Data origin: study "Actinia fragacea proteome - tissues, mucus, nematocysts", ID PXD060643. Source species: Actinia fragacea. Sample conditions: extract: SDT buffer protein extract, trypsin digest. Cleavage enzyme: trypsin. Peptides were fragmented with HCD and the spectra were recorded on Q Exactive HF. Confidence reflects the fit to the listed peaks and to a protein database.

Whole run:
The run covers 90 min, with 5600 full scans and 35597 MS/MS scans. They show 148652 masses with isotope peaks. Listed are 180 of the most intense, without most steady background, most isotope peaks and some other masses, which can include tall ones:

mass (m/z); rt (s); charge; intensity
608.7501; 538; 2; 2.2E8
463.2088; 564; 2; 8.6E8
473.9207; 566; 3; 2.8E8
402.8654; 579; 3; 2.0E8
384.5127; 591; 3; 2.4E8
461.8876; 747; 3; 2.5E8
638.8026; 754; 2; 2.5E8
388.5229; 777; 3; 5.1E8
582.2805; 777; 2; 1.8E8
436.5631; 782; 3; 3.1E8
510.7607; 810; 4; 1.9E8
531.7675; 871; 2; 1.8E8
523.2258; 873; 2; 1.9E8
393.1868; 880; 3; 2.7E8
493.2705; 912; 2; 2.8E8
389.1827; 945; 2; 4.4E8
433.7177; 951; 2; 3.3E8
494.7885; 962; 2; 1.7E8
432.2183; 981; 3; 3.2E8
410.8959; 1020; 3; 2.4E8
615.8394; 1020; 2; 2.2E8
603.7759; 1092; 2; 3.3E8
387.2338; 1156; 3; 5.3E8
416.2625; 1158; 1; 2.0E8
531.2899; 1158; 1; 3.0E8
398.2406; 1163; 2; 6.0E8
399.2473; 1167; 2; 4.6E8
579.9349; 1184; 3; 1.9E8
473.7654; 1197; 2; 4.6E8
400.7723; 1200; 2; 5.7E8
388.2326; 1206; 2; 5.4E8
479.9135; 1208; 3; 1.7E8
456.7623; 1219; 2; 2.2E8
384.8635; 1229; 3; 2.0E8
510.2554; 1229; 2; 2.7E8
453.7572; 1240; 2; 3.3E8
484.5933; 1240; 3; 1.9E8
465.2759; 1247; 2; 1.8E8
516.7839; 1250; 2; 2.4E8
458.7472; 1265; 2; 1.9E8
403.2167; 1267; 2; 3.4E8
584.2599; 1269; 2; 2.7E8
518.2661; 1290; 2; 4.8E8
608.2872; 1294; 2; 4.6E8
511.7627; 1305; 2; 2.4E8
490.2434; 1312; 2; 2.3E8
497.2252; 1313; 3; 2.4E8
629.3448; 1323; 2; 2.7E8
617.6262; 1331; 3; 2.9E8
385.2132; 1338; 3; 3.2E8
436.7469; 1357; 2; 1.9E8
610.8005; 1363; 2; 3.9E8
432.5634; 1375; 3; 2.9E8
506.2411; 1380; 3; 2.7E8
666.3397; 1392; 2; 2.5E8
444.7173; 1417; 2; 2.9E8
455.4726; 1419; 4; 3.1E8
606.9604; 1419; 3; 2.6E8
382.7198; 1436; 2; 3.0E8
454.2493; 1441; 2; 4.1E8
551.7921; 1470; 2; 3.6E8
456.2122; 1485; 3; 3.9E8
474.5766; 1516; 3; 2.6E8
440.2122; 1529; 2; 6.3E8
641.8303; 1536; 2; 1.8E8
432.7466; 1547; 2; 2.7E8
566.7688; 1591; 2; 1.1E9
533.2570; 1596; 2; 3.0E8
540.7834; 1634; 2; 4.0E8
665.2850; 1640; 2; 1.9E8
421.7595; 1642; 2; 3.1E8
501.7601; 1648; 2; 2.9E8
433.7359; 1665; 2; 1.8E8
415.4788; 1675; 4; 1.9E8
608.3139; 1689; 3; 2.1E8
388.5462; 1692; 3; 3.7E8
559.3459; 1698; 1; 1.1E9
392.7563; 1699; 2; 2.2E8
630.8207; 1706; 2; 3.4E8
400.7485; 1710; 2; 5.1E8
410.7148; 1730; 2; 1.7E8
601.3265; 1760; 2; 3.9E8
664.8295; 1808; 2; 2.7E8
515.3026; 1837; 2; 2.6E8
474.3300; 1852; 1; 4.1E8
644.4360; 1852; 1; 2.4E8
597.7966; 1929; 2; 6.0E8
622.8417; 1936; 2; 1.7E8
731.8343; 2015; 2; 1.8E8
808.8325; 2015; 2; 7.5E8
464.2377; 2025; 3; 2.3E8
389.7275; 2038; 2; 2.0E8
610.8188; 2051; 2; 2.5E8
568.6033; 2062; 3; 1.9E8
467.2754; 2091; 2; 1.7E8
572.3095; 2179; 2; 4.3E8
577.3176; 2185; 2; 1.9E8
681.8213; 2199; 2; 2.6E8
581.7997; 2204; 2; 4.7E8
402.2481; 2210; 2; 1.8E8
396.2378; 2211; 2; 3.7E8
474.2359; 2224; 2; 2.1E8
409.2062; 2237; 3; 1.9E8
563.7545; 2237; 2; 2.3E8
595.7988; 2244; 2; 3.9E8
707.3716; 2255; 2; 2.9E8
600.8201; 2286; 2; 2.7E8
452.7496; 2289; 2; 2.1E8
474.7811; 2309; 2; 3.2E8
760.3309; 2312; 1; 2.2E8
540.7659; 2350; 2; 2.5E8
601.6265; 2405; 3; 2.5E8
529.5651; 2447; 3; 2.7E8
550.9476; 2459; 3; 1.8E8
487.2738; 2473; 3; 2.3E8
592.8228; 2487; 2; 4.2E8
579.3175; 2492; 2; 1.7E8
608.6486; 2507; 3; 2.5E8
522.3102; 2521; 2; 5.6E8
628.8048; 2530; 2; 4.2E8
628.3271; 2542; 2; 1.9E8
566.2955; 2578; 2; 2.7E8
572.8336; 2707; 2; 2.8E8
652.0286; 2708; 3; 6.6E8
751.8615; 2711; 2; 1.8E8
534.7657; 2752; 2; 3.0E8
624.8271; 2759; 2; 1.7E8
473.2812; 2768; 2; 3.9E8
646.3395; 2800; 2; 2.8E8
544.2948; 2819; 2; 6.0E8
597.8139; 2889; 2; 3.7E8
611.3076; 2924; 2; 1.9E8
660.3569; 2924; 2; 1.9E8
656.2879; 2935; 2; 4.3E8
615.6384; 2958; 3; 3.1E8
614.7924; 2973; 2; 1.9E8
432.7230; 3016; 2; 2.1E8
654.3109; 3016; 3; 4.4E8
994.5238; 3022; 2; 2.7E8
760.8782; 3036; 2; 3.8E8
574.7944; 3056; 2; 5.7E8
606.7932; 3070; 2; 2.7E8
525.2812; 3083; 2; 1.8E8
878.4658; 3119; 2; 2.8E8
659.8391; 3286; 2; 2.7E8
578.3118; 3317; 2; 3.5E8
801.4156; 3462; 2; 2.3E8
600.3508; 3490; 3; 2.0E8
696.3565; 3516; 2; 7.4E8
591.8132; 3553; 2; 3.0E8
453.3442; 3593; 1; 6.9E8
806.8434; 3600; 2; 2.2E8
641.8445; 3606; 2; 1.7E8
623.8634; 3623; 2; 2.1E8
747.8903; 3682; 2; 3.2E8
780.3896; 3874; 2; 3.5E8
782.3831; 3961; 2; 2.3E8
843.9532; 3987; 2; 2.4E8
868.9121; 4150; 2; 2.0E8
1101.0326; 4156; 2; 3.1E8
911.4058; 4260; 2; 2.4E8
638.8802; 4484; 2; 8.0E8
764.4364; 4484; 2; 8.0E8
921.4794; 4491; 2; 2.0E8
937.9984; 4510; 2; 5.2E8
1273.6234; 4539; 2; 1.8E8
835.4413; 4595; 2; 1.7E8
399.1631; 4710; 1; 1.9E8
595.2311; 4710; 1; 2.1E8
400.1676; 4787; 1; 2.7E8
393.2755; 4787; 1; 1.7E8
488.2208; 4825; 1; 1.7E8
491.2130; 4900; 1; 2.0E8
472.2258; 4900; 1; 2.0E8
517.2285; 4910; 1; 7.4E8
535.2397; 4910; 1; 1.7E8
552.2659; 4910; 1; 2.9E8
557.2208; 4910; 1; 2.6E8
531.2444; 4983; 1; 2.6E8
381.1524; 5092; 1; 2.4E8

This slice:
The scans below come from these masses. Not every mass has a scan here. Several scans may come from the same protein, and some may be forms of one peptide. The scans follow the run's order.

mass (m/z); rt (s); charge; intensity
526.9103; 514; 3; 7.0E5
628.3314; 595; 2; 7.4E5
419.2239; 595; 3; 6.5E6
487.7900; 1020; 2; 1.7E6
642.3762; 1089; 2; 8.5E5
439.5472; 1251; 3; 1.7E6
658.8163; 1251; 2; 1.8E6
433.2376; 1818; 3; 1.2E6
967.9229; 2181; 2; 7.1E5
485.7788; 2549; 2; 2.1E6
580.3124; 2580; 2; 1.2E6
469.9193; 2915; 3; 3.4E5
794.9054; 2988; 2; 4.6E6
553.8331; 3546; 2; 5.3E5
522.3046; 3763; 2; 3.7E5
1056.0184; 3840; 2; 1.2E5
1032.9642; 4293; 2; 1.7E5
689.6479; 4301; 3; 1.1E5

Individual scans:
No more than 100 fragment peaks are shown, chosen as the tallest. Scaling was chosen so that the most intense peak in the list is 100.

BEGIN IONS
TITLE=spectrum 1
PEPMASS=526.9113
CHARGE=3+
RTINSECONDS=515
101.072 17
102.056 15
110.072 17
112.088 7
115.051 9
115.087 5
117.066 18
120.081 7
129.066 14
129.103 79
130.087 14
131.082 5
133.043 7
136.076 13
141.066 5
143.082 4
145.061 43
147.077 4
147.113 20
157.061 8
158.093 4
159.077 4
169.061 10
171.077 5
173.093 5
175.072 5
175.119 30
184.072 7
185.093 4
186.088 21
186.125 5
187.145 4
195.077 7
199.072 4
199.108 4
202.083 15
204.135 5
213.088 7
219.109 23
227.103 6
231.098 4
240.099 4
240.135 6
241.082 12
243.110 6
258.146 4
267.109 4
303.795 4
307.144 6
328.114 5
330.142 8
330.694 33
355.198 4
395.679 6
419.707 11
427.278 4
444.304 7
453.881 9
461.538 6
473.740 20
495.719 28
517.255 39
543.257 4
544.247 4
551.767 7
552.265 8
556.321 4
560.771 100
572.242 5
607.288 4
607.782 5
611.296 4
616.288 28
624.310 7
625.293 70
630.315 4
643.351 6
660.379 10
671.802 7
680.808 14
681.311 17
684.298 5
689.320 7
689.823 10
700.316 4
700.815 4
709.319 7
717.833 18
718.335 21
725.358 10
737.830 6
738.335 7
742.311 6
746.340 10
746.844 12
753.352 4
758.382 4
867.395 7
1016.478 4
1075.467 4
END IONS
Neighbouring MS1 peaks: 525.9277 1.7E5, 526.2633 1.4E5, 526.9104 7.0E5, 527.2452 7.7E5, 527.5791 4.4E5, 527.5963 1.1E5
Peptide call: SGGQESSGNDSELRR
Reliability: 0.99
Fragment assignments:
y1+: 175.119
y3+: 444.304
y5+: 660.379
y5++: 330.694
y8++: 473.740
y9++: 517.255
y10++: 560.771
y11++: 625.293
y12++: 689.320
y13++: 717.833
y14++: 746.340
b2+: 145.061
b3+: 202.083
b4+: 330.142
y1-NH3+: 158.093
y3-NH3+: 427.278
y4-NH3+: 556.321
y5-NH3+: 643.351
y6-NH3+: 758.382
y9-NH3+: 1016.478
y10-H2O++: 551.767
y11-H2O++: 616.288
y12-NH3++: 680.808
y13-NH3++: 709.319
y14-NH3++: 737.830
b3-H2O+: 184.072
a2+: 117.066
internal GG: 115.051
internal SS-CO: 147.077
internal SS-H2O: 157.061
internal SS: 175.072
internal GQ: 186.088
internal GGQ: 243.110
immonium Q: 101.072
immonium E: 102.056
immonium R-NH3: 112.088
y10-H2O++ isotope: 552.265
y12-NH3++ isotope: 681.311
y12++ isotope: 689.823
y13++ isotope: 718.335
y14-NH3++ isotope: 738.335
y14++ isotope: 746.844

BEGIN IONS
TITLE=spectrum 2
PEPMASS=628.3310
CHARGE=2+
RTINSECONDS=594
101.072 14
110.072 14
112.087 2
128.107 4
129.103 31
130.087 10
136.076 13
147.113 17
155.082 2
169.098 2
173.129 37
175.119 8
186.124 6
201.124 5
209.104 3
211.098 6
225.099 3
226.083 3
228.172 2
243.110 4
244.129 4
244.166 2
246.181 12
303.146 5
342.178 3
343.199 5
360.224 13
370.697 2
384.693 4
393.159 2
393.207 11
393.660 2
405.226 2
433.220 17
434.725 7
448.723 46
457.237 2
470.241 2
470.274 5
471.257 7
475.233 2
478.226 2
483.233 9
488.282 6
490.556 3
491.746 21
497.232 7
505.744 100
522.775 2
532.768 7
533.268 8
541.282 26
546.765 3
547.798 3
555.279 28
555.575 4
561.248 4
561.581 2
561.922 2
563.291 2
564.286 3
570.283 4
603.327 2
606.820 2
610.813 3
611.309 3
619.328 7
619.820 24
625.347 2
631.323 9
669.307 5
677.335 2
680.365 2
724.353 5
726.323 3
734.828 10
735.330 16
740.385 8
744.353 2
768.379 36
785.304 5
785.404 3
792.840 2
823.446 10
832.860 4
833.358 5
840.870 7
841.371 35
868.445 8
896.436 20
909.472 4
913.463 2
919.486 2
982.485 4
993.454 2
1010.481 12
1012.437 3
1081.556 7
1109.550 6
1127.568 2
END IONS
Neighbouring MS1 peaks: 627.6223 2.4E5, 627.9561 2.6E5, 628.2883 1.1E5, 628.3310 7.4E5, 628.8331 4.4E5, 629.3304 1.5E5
Peptide call: (ac)-AYRPTHQNVK
Reliability: 0.99
Fragment assignments:
y1+: 147.113
y2+: 246.181
y3+: 360.224
y4+: 488.282
y5+: 625.347
y7+: 823.446
b3+: 433.220
b5+: 631.323
b6+: 768.379
b6++: 384.693
b7+: 896.436
b7++: 448.723
b8+: 1010.481
b8++: 505.744
b9+: 1109.550
b9++: 555.279
y1-H2O+: 129.103
y1-NH3+: 130.087
y2-H2O+: 228.172
y3-NH3+: 343.199
y4-H2O+: 470.274
y4-NH3+: 471.257
y9-NH3++: 563.291
b8-NH3+: 993.454
b8-NH3++: 497.232
b9-NH3++: 546.765
a3+: 405.226
a5+: 603.327
a6+: 740.385
a7+: 868.445
a8+: 982.485
a9+: 1081.556
precursor-H2O++: 619.328
precursor-NH3++: 619.820
internal QN: 243.110
internal QNV: 342.178
internal PTHQNV: 677.335
immonium Q: 101.072
immonium H: 110.072
immonium R-NH3: 112.087
immonium Y: 136.076

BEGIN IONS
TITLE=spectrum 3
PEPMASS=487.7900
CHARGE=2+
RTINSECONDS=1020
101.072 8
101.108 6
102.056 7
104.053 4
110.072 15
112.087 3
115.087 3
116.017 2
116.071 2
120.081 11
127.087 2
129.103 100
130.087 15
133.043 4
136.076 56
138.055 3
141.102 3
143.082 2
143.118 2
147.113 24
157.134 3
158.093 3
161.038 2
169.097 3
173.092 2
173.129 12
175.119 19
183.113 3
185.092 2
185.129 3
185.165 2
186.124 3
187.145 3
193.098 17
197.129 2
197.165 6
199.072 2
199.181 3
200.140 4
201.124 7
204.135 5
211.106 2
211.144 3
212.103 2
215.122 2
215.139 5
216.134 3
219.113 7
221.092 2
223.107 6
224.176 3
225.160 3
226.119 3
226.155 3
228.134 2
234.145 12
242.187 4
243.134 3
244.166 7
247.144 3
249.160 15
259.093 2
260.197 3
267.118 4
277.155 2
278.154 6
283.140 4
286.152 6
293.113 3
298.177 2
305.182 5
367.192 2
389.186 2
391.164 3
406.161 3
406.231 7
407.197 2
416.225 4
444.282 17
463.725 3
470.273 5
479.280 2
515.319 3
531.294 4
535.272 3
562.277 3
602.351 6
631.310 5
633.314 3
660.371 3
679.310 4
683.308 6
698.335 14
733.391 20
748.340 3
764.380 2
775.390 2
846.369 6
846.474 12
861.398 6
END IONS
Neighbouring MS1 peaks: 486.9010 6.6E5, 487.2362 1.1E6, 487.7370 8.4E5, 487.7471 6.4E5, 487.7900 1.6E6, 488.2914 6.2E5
Peptide call: KLMSAPLSK
Reliability: 0.99
Fragment assignments:
y1+: 147.113
y2+: 234.145
y4+: 444.282
y5+: 515.319
y6+: 602.351
y7+: 733.391
y8+: 846.474
b2+: 242.187
b5+: 531.294
y1-H2O+: 129.103
y1-NH3+: 130.087
y2-H2O+: 216.134
y5-H2O++: 249.160
b2-H2O+: 224.176
b2-NH3+: 225.160
a1+: 101.108
precursor-NH3++: 479.280
internal PLS: 298.177
immonium M: 104.053

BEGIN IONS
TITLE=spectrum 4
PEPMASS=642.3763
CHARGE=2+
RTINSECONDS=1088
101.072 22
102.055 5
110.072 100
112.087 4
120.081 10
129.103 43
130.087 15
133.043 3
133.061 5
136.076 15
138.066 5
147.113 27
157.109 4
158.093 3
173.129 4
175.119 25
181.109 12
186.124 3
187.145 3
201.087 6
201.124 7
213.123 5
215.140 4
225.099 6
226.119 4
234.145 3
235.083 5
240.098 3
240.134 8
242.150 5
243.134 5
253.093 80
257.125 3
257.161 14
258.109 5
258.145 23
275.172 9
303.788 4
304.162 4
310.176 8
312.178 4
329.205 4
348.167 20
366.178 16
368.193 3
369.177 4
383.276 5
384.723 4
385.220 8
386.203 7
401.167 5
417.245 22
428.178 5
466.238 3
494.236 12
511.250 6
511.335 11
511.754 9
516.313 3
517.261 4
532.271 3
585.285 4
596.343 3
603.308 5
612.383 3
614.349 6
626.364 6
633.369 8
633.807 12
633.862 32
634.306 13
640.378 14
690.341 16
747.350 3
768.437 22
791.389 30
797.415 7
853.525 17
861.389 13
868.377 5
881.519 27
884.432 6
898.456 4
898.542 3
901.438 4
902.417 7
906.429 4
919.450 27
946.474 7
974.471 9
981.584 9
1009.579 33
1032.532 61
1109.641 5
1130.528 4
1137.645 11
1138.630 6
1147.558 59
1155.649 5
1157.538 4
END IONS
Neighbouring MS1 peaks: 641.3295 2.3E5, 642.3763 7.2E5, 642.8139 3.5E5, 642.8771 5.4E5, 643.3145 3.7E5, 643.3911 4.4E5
Peptide call: RLLQEQLQQK
Reliability: 0.99
Fragment assignments:
y1+: 147.113
y2+: 275.172
y4+: 516.313
b3+: 383.276
b4+: 511.335
b5+: 640.378
b6+: 768.437
b6++: 384.723
b7+: 881.519
b8+: 1009.579
b9+: 1137.645
y1-H2O+: 129.103
y1-NH3+: 130.087
y2-H2O+: 257.161
y2-NH3+: 258.145
y3-H2O+: 385.220
y3-NH3+: 386.203
y9-H2O+: 1109.641
b5-NH3++: 312.178
a5+: 612.383
a7+: 853.525
a8+: 981.584
precursor-H2O++: 633.369
precursor-NH3++: 633.862
immonium Q: 101.072
immonium E: 102.055
immonium R-NH3: 112.087
Likely also present: HDLQTSADLER (2+), giving y1+ 175.119, b2+ 253.093, y2+ 304.162, b3+ 366.178, y3+ 417.245, b4+ 494.236, y4+ 532.271, y5+ 603.308, y6+ 690.341, y7+ 791.389, b8+ 868.377, y8+ 919.450, y9+ 1032.532, y10+ 1147.558

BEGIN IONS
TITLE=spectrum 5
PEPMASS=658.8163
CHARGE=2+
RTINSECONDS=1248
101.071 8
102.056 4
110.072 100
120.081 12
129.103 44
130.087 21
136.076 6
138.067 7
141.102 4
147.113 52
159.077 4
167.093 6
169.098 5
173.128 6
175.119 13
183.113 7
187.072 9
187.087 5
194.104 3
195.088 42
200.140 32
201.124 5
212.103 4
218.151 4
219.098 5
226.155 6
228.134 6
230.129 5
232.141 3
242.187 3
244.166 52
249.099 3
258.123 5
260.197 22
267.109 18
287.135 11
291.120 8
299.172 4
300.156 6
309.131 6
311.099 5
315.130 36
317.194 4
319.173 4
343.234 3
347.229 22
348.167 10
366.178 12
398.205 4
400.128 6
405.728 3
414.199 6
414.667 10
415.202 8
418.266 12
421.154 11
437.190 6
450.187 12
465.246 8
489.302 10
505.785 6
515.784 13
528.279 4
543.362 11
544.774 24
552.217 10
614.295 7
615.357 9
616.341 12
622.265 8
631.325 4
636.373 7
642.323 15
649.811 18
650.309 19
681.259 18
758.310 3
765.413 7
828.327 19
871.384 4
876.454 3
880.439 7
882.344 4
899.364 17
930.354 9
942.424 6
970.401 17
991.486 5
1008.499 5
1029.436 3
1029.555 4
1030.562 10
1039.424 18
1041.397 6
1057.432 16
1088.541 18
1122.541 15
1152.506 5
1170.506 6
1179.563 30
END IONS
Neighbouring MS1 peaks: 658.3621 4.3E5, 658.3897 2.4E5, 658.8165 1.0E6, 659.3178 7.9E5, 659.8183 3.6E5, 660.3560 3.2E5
Peptide call: HGNQDEFAASLK
Reliability: 0.99
Fragment assignments:
y1+: 147.113
y2+: 260.197
y3+: 347.229
y4+: 418.266
y5+: 489.302
y6+: 636.373
y7+: 765.413
y8+: 880.439
y9+: 1008.499
y10+: 1122.541
y11+: 1179.563
b2+: 195.088
b3+: 309.131
b4+: 437.190
b5+: 552.217
b6+: 681.259
b7+: 828.327
b7++: 414.667
b8+: 899.364
b8++: 450.187
b9+: 970.401
b10+: 1057.432
y1-H2O+: 129.103
y1-NH3+: 130.087
y2-H2O+: 242.187
b3-H2O+: 291.120
b8-NH3+: 882.344
b10-H2O+: 1039.424
b11-H2O+: 1152.506
a2+: 167.093
a10+: 1029.436
precursor-H2O++: 649.811
precursor-NH3++: 650.309
internal AS: 159.077
internal SL-CO: 173.128
internal SL-H2O: 183.113
internal SL: 201.124
immonium Q: 101.071
immonium E: 102.056
immonium H: 110.072
immonium F: 120.081

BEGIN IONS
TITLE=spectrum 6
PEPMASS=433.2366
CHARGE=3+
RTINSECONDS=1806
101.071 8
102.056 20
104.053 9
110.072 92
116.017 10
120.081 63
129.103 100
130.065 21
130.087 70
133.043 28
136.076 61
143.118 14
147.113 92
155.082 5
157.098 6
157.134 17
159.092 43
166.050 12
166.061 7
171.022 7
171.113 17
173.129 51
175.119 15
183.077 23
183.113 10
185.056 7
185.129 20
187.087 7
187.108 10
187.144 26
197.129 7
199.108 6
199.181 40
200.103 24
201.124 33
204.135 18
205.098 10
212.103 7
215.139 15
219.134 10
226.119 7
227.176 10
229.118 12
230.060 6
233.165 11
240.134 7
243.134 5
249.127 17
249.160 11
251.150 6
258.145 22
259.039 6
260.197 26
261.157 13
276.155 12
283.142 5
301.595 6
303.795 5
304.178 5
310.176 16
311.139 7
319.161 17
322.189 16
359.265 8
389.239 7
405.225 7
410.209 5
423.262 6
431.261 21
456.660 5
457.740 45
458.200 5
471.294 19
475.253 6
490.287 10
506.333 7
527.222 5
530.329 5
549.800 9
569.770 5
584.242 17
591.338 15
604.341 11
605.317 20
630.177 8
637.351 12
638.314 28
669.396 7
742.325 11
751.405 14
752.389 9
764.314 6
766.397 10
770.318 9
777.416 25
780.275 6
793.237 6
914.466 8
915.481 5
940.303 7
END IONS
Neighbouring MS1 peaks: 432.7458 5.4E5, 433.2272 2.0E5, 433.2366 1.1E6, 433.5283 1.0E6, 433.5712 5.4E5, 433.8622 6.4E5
Peptide call: AQAIHWTTLEK
Reliability: 0.99
Fragment assignments:
y1+: 147.113
y2+: 276.155
y3+: 389.239
y4+: 490.287
y5+: 591.338
y6+: 777.416
y7+: 914.466
y7++: 457.740
y9++: 549.800
b2+: 200.103
y1-H2O+: 129.103
y1-NH3+: 130.087
y2-H2O+: 258.145
y10-NH3++: 605.317
b2-NH3+: 183.077
internal AIH: 322.189
immonium Q: 101.071
immonium E: 102.056
immonium H: 110.072
immonium W: 159.092
Likely also present: C(cam)DC(cam)GHYFVIK (3+), giving y2+ 260.197, y3+ 359.265, y4+ 506.333, b5+ 630.177, y5+ 669.396, b6+ 793.237, b7+ 940.303

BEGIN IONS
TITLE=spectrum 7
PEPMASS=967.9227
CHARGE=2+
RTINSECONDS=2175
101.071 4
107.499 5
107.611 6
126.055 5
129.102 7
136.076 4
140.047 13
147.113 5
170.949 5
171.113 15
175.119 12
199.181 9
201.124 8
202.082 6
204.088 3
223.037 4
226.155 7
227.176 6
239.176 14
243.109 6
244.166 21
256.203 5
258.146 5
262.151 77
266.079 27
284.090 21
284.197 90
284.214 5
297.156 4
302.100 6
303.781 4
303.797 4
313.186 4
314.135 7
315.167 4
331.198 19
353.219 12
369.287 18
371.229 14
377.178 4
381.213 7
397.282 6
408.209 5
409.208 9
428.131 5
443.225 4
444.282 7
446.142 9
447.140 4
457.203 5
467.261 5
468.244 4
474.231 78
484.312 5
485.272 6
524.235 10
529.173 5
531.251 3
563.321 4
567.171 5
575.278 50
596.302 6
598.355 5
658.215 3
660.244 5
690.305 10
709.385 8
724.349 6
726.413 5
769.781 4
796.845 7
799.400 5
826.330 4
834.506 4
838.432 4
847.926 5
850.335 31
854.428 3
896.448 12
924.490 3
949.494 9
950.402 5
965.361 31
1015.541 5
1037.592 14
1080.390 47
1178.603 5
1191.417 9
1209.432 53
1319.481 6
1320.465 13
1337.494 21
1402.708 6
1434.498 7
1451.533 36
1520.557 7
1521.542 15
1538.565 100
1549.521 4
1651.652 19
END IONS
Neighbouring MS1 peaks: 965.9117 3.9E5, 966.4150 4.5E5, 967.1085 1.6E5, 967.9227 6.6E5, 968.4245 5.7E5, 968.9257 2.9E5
Peptide call: IGIISNQEN(deam)DC(cam)DTPDSR
Reliability: 0.99
Fragment assignments:
y1+: 175.119
y2+: 262.151
y3+: 377.178
y4+: 474.231
y5+: 575.278
y6+: 690.305
y7+: 850.335
y8+: 965.361
y9+: 1080.390
y10+: 1209.432
y11+: 1337.494
y12+: 1451.533
y13+: 1538.565
y13++: 769.781
y14+: 1651.652
y14++: 826.330
b2+: 171.113
b3+: 284.197
b4+: 397.282
b5+: 484.312
b6+: 598.355
b7+: 726.413
y4-NH3+: 457.203
y10-H2O+: 1191.417
y11-H2O+: 1319.481
y11-NH3+: 1320.465
y11-H2O++: 660.244
y12-NH3+: 1434.498
y13-H2O+: 1520.557
y13-NH3+: 1521.542
b7-NH3+: 709.385
b8-NH3+: 838.432
a3+: 256.203
a4+: 369.287
internal II-CO: 199.181
internal IS: 201.124
internal SN: 202.082
internal II: 227.176
internal NQ: 243.109
internal ISN-H2O: 297.156
internal DTP: 314.135
internal ISN: 315.167
internal GIIS: 371.229
internal ISNQ: 443.225
immonium Q: 101.071

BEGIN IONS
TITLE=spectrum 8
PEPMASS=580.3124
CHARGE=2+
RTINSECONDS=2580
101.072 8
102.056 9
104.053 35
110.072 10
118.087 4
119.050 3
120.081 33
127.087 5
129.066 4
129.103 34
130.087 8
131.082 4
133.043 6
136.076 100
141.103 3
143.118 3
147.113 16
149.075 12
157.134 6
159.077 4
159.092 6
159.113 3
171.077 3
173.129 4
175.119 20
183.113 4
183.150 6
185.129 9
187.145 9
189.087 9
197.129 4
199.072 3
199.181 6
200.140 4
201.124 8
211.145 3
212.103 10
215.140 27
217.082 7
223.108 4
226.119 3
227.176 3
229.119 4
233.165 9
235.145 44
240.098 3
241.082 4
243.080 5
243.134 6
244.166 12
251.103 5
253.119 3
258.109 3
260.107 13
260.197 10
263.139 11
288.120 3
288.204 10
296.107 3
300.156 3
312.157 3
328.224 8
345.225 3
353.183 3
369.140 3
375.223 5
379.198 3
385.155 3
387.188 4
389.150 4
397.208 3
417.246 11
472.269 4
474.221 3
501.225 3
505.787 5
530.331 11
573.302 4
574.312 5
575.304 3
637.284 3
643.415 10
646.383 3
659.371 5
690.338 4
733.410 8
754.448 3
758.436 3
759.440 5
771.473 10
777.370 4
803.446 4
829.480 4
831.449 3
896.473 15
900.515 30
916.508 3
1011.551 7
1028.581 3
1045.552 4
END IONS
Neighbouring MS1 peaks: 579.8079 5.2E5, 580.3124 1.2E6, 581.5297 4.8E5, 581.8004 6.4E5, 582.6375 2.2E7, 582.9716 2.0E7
Peptide call: MQEQLIELR
Reliability: 0.99
Fragment assignments:
y1+: 175.119
y2+: 288.204
y3+: 417.246
y4+: 530.331
y5+: 643.415
y6+: 771.473
y7+: 900.515
y8+: 1028.581
b2+: 260.107
b3+: 389.150
y6-NH3+: 754.448
y8-NH3+: 1011.551
y8-H2O++: 505.787
b2-NH3+: 243.080
immonium Q: 101.072
immonium E: 102.056
immonium M: 104.053

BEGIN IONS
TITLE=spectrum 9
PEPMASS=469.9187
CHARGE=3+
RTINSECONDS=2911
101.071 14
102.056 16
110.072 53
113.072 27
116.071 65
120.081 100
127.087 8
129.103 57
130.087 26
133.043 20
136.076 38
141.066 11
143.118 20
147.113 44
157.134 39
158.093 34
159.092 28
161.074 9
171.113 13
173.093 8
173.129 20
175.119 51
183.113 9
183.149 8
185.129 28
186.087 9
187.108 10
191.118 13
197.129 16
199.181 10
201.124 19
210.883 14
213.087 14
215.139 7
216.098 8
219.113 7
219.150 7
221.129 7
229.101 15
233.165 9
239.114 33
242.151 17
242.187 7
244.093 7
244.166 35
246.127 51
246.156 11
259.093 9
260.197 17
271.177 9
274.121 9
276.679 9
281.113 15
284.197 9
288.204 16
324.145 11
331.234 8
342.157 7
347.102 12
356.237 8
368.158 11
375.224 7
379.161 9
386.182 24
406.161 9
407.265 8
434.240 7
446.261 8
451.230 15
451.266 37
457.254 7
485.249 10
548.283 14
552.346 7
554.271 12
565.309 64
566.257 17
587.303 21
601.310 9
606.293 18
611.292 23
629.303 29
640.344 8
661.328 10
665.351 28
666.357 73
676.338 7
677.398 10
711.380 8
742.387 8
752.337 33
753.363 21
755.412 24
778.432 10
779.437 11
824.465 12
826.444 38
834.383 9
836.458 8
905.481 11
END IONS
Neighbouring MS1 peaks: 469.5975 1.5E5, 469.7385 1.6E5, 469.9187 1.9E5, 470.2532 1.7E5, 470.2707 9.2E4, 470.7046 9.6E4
Peptide call: unassigned

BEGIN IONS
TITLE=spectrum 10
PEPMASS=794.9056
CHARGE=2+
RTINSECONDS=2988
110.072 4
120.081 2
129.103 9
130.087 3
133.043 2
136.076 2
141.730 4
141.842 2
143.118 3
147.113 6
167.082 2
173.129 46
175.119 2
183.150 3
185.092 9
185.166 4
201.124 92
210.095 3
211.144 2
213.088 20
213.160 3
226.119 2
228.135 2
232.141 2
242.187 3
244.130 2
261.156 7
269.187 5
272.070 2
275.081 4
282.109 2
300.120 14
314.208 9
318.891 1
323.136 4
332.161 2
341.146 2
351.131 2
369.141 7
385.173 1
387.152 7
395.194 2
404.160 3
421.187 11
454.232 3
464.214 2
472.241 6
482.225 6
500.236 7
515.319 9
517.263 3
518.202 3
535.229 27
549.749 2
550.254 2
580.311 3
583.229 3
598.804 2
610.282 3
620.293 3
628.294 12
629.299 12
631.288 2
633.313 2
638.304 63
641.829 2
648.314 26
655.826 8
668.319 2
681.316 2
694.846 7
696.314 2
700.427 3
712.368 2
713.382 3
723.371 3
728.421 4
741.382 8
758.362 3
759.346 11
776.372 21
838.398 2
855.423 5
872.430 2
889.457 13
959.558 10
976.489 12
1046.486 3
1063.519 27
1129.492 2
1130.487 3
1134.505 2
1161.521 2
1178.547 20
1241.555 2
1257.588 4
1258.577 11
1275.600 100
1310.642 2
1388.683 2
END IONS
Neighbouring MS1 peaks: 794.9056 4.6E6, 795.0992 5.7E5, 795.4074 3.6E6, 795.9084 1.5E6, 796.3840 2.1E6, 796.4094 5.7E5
Peptide call: SLIPDSSLQLNC(cam)NK
Reliability: 0.99
Fragment assignments:
y1+: 147.113
y2+: 261.156
y3+: 421.187
y4+: 535.229
y5+: 648.314
y6+: 776.372
y7+: 889.457
y8+: 976.489
y9+: 1063.519
y10+: 1178.547
y11+: 1275.600
y11++: 638.304
y12+: 1388.683
y12++: 694.846
b2+: 201.124
b3+: 314.208
y1-H2O+: 129.103
y1-NH3+: 130.087
y2-NH3+: 244.130
y3-NH3+: 404.160
y4-NH3+: 518.202
y5-NH3+: 631.288
y6-NH3+: 759.346
y7-NH3+: 872.430
y9-NH3+: 1046.486
y10-NH3+: 1161.521
y11-H2O+: 1257.588
y11-NH3+: 1258.577
y11-H2O++: 629.299
b12-H2O+: 1310.642
a2+: 173.129
internal IP-CO: 183.150
internal PD-CO: 185.092
internal IP: 211.144
internal PD: 213.088
internal LN: 228.135
internal NC(cam): 275.081
internal PDS-H2O: 282.109
internal PDS: 300.120
internal PDSS: 387.152
internal PDSSL: 500.236
internal PDSSLQ: 628.294
immonium C(cam): 133.043

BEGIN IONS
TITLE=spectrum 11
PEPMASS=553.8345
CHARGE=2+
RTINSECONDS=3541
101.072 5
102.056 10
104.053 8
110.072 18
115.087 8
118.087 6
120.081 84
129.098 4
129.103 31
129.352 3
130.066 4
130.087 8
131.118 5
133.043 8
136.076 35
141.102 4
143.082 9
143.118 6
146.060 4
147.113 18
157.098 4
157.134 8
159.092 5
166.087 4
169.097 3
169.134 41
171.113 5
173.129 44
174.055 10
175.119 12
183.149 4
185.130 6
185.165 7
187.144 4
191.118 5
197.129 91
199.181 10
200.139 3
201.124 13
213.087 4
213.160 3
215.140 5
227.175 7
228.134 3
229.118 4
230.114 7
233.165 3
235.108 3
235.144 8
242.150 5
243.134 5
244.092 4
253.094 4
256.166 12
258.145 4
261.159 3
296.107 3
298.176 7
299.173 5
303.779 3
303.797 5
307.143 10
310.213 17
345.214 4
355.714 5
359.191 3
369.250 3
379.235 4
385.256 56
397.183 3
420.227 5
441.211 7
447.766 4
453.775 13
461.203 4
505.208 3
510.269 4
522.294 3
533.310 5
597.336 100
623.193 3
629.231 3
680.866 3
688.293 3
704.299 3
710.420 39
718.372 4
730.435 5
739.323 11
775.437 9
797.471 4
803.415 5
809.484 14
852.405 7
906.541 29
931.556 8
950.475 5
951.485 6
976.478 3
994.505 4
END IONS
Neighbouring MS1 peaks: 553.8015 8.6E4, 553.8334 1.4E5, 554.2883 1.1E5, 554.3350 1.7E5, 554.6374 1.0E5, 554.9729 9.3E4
Peptide call: SLPVIPDPLR
Reliability: 0.80
Next best: other (0.20)
Fragment assignments:
y1+: 175.119
y3+: 385.256
y5+: 597.336
y5++: 299.173
y6+: 710.420
y6++: 355.714
y7+: 809.484
y8+: 906.541
y8++: 453.775
b2+: 201.124
b3+: 298.176
b4-H2O+: 379.235
a2+: 173.129
internal LPV: 310.213
internal PVIPD: 522.294

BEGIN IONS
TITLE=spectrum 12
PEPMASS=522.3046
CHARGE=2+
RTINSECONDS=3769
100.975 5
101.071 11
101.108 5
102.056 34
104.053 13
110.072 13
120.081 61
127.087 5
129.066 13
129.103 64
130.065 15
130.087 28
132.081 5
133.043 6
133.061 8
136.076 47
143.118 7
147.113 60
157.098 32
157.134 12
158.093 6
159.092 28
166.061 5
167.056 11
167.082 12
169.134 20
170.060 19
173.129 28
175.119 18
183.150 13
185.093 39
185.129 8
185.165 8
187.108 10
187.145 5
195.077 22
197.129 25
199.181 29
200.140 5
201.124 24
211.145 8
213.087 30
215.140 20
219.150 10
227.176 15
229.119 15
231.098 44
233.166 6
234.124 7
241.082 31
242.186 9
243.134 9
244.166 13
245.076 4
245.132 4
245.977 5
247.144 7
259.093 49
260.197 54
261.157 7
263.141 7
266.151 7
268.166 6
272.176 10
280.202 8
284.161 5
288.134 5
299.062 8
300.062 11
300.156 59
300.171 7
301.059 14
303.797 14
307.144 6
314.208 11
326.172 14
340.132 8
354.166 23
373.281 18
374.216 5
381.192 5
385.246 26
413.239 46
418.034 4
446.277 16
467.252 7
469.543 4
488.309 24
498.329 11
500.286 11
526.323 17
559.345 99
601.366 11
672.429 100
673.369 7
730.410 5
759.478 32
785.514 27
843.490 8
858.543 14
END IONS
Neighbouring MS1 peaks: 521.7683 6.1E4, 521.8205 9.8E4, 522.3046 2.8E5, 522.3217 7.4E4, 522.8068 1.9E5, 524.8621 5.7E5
Peptide call: EEILADILK
Reliability: 0.99
Fragment assignments:
y1+: 147.113
y2+: 260.197
y3+: 373.281
y4+: 488.309
y5+: 559.345
y6+: 672.429
y7+: 785.514
b2+: 259.093
y1-H2O+: 129.103
y1-NH3+: 130.087
y2-H2O+: 242.186
b2-H2O+: 241.082
b3-H2O+: 354.166
b4-H2O+: 467.252
a1+: 102.056
a2+: 231.098
internal LAD: 300.156
internal ILAD: 413.239
immonium K: 101.108

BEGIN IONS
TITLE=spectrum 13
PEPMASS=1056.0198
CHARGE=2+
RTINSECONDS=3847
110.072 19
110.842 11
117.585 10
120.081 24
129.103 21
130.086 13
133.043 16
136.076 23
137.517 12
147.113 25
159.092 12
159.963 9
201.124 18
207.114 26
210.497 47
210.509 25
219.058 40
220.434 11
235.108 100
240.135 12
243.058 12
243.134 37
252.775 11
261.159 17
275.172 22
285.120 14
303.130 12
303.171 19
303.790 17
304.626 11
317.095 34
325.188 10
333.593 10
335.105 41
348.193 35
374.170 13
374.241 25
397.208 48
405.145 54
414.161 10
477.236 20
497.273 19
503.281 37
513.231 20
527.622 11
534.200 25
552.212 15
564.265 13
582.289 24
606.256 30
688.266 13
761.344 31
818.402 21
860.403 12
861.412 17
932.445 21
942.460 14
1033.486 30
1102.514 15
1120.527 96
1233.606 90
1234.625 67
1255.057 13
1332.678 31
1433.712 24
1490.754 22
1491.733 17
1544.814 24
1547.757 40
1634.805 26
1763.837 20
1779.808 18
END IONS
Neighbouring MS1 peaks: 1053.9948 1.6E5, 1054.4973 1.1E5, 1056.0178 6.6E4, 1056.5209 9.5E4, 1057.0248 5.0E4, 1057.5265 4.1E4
Peptide call: SFIESGGTVLSTNWEEVQK
Reliability: 0.99
Fragment assignments:
y1+: 147.113
y2+: 275.172
y3+: 374.241
y4+: 503.281
y6+: 818.402
y7+: 932.445
y8+: 1033.486
y9+: 1120.527
y10+: 1233.606
y11+: 1332.678
y12+: 1433.712
y13+: 1490.754
y14+: 1547.757
y15+: 1634.805
y16+: 1763.837
b2+: 235.108
b3+: 348.193
b4+: 477.236
b5+: 564.265
y1-H2O+: 129.103
y1-NH3+: 130.086
y9-H2O+: 1102.514
b8-H2O+: 761.344
b9-H2O+: 860.403
a2+: 207.114
internal TV: 201.124
internal IE: 243.134
internal FI: 261.159
internal STN-H2O: 285.120
internal STN: 303.130
immonium F: 120.081
immonium W: 159.092

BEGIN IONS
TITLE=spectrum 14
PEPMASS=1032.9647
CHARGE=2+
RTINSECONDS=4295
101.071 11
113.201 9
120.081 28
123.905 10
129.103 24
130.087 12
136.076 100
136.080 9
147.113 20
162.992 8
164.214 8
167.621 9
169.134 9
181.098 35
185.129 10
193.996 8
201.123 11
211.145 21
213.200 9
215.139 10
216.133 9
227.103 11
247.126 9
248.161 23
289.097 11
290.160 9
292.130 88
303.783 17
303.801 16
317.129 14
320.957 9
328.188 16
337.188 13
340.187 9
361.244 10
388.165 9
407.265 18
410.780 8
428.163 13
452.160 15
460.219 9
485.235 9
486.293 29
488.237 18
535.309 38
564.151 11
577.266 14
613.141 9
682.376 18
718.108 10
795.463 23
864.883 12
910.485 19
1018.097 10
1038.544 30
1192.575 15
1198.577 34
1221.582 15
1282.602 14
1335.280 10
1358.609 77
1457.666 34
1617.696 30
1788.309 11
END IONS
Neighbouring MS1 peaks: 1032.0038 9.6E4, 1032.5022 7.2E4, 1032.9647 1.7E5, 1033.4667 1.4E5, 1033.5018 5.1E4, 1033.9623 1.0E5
Peptide call: GVYQC(cam)VC(cam)C(cam)GADLFSSLTK
Reliability: 0.99
Fragment assignments:
y1+: 147.113
y2+: 248.161
y3+: 361.244
y5+: 535.309
y6+: 682.376
y7+: 795.463
y8+: 910.485
y10+: 1038.544
y11+: 1198.577
y12+: 1358.609
y13+: 1457.666
y14+: 1617.696
y1-NH3+: 130.087
y15-NH3++: 864.883
a2+: 129.103
internal SL: 201.123
internal LT: 215.139
internal QC(cam): 289.097
internal YQ: 292.130
internal QC(cam)V: 388.165
internal YQC(cam): 452.160
immonium Q: 101.071
immonium F: 120.081
immonium Y: 136.076

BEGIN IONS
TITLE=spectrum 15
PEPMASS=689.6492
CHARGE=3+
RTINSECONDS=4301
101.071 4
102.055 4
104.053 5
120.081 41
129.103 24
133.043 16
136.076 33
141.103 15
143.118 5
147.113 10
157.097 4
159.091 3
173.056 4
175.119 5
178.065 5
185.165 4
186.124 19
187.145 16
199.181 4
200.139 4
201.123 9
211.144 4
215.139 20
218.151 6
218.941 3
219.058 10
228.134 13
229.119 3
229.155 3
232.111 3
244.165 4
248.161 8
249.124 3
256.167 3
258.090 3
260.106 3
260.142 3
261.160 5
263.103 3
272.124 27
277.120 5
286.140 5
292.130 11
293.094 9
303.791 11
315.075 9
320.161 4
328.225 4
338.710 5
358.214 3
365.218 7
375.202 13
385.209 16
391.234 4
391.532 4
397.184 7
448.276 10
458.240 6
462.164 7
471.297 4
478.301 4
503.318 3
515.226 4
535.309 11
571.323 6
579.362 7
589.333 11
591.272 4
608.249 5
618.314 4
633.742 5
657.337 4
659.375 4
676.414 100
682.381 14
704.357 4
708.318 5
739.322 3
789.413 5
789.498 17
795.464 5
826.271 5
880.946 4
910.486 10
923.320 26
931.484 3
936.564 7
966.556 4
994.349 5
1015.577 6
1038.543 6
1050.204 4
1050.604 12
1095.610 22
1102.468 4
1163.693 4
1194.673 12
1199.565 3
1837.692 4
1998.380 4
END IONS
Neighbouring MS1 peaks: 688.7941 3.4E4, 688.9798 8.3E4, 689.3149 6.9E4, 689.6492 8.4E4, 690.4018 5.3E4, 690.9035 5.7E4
Peptide call: GVYQC(cam)VC(cam)C(cam)GADLFSSLTK picked at isotope +2
Reliability: 0.99
Fragment assignments:
y1+: 147.113
y2+: 248.161
y4+: 448.276
y5+: 535.309
y6+: 682.381
y7+: 795.464
y8+: 910.486
y10+: 1038.543
b2+: 157.097
b3+: 320.161
b5+: 608.249
a2+: 129.103
immonium Q: 101.071
immonium F: 120.081
immonium C(cam): 133.043
immonium Y: 136.076

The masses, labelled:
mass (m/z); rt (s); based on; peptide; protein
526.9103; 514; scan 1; SGGQESSGNDSELRR; GRIP1-associated protein 1-like (A0A6P8IHP4)
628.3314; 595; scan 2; (ac)-AYRPTHQNVK; Myophilin-like isoform X2 (A0A6P8I4G1)
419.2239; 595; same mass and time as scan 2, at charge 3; (ac)-AYRPTHQNVK; Myophilin-like isoform X2 (A0A6P8I4G1)
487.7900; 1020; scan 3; KLMSAPLSK; 60S ribosomal protein L26-like (A0A6P8H2F9)
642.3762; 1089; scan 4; RLLQEQLQQK; GRIP1-associated protein 1-like (A0A6P8IHP4)
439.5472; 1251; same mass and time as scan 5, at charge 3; HGNQDEFAASLK; Myophilin-like isoform X2 (A0A6P8I4G1)
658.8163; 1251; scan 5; HGNQDEFAASLK; Myophilin-like isoform X2 (A0A6P8I4G1)
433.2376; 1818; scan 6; AQAIHWTTLEK; Protein SGT1 homolog (A0A6P8IW02)
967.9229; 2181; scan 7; IGIISNQEN(deam)DC(cam)DTPDSR; a variant or close relative of Uncharacterized protein LOC116287120 isoform X4 (A0A6P8GZL2)
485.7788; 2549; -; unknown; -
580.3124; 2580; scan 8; MQEQLIELR; GRIP1-associated protein 1-like (A0A6P8IHP4)
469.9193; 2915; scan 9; unknown; -
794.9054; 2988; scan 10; SLIPDSSLQLNC(cam)NK; Uncharacterized protein LOC116287120 isoform X4 (A0A6P8GZL2)
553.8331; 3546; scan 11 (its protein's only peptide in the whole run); SLPVIPDPLR (uncertain); Exocyst complex component 2 (A0A6P8IX90), if the peptide is right (rests on one peptide)
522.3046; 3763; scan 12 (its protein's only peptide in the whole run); EEILADILK; Phosphoinositide 3-kinase adapter protein 1-like (A0A6P8HI31) (rests on one peptide)
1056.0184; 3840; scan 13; SFIESGGTVLSTNWEEVQK; Protein SGT1 homolog (A0A6P8IW02)
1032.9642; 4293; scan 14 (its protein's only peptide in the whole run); GVYQC(cam)VC(cam)C(cam)GADLFSSLTK; Peptide-methionine (R)-S-oxide reductase (A0A6P8I4H4) (rests on one peptide)
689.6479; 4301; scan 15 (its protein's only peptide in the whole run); GVYQC(cam)VC(cam)C(cam)GADLFSSLTK picked at isotope +2; Peptide-methionine (R)-S-oxide reductase (A0A6P8I4H4) (rests on one peptide)

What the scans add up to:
- Scans 1, 4 and 8: 3 peptides of GRIP1-associated protein 1-like (LOC116301429, A0A6P8IHP4, Actinia tenebrosa). These scans cover residues 13-21, 120-134 and 347-356 of its 1003 residues.
- Scans 2 and 5: 2 peptides of Myophilin-like isoform X2 (LOC116298992, A0A6P8I4G1, Actinia tenebrosa). These scans cover residues 2-11 and 42-53 of its 136 residues.
- Scans 6 and 13: 2 peptides of Protein SGT1 homolog (LOC116304637, A0A6P8IW02, Actinia tenebrosa). These scans cover residues 246-256 and 344-362 of its 380 residues.
- Scans 7 and 10: 2 peptides of Uncharacterized protein LOC116287120 isoform X4 (LOC116287120, A0A6P8GZL2, Actinia tenebrosa) or of its close relatives.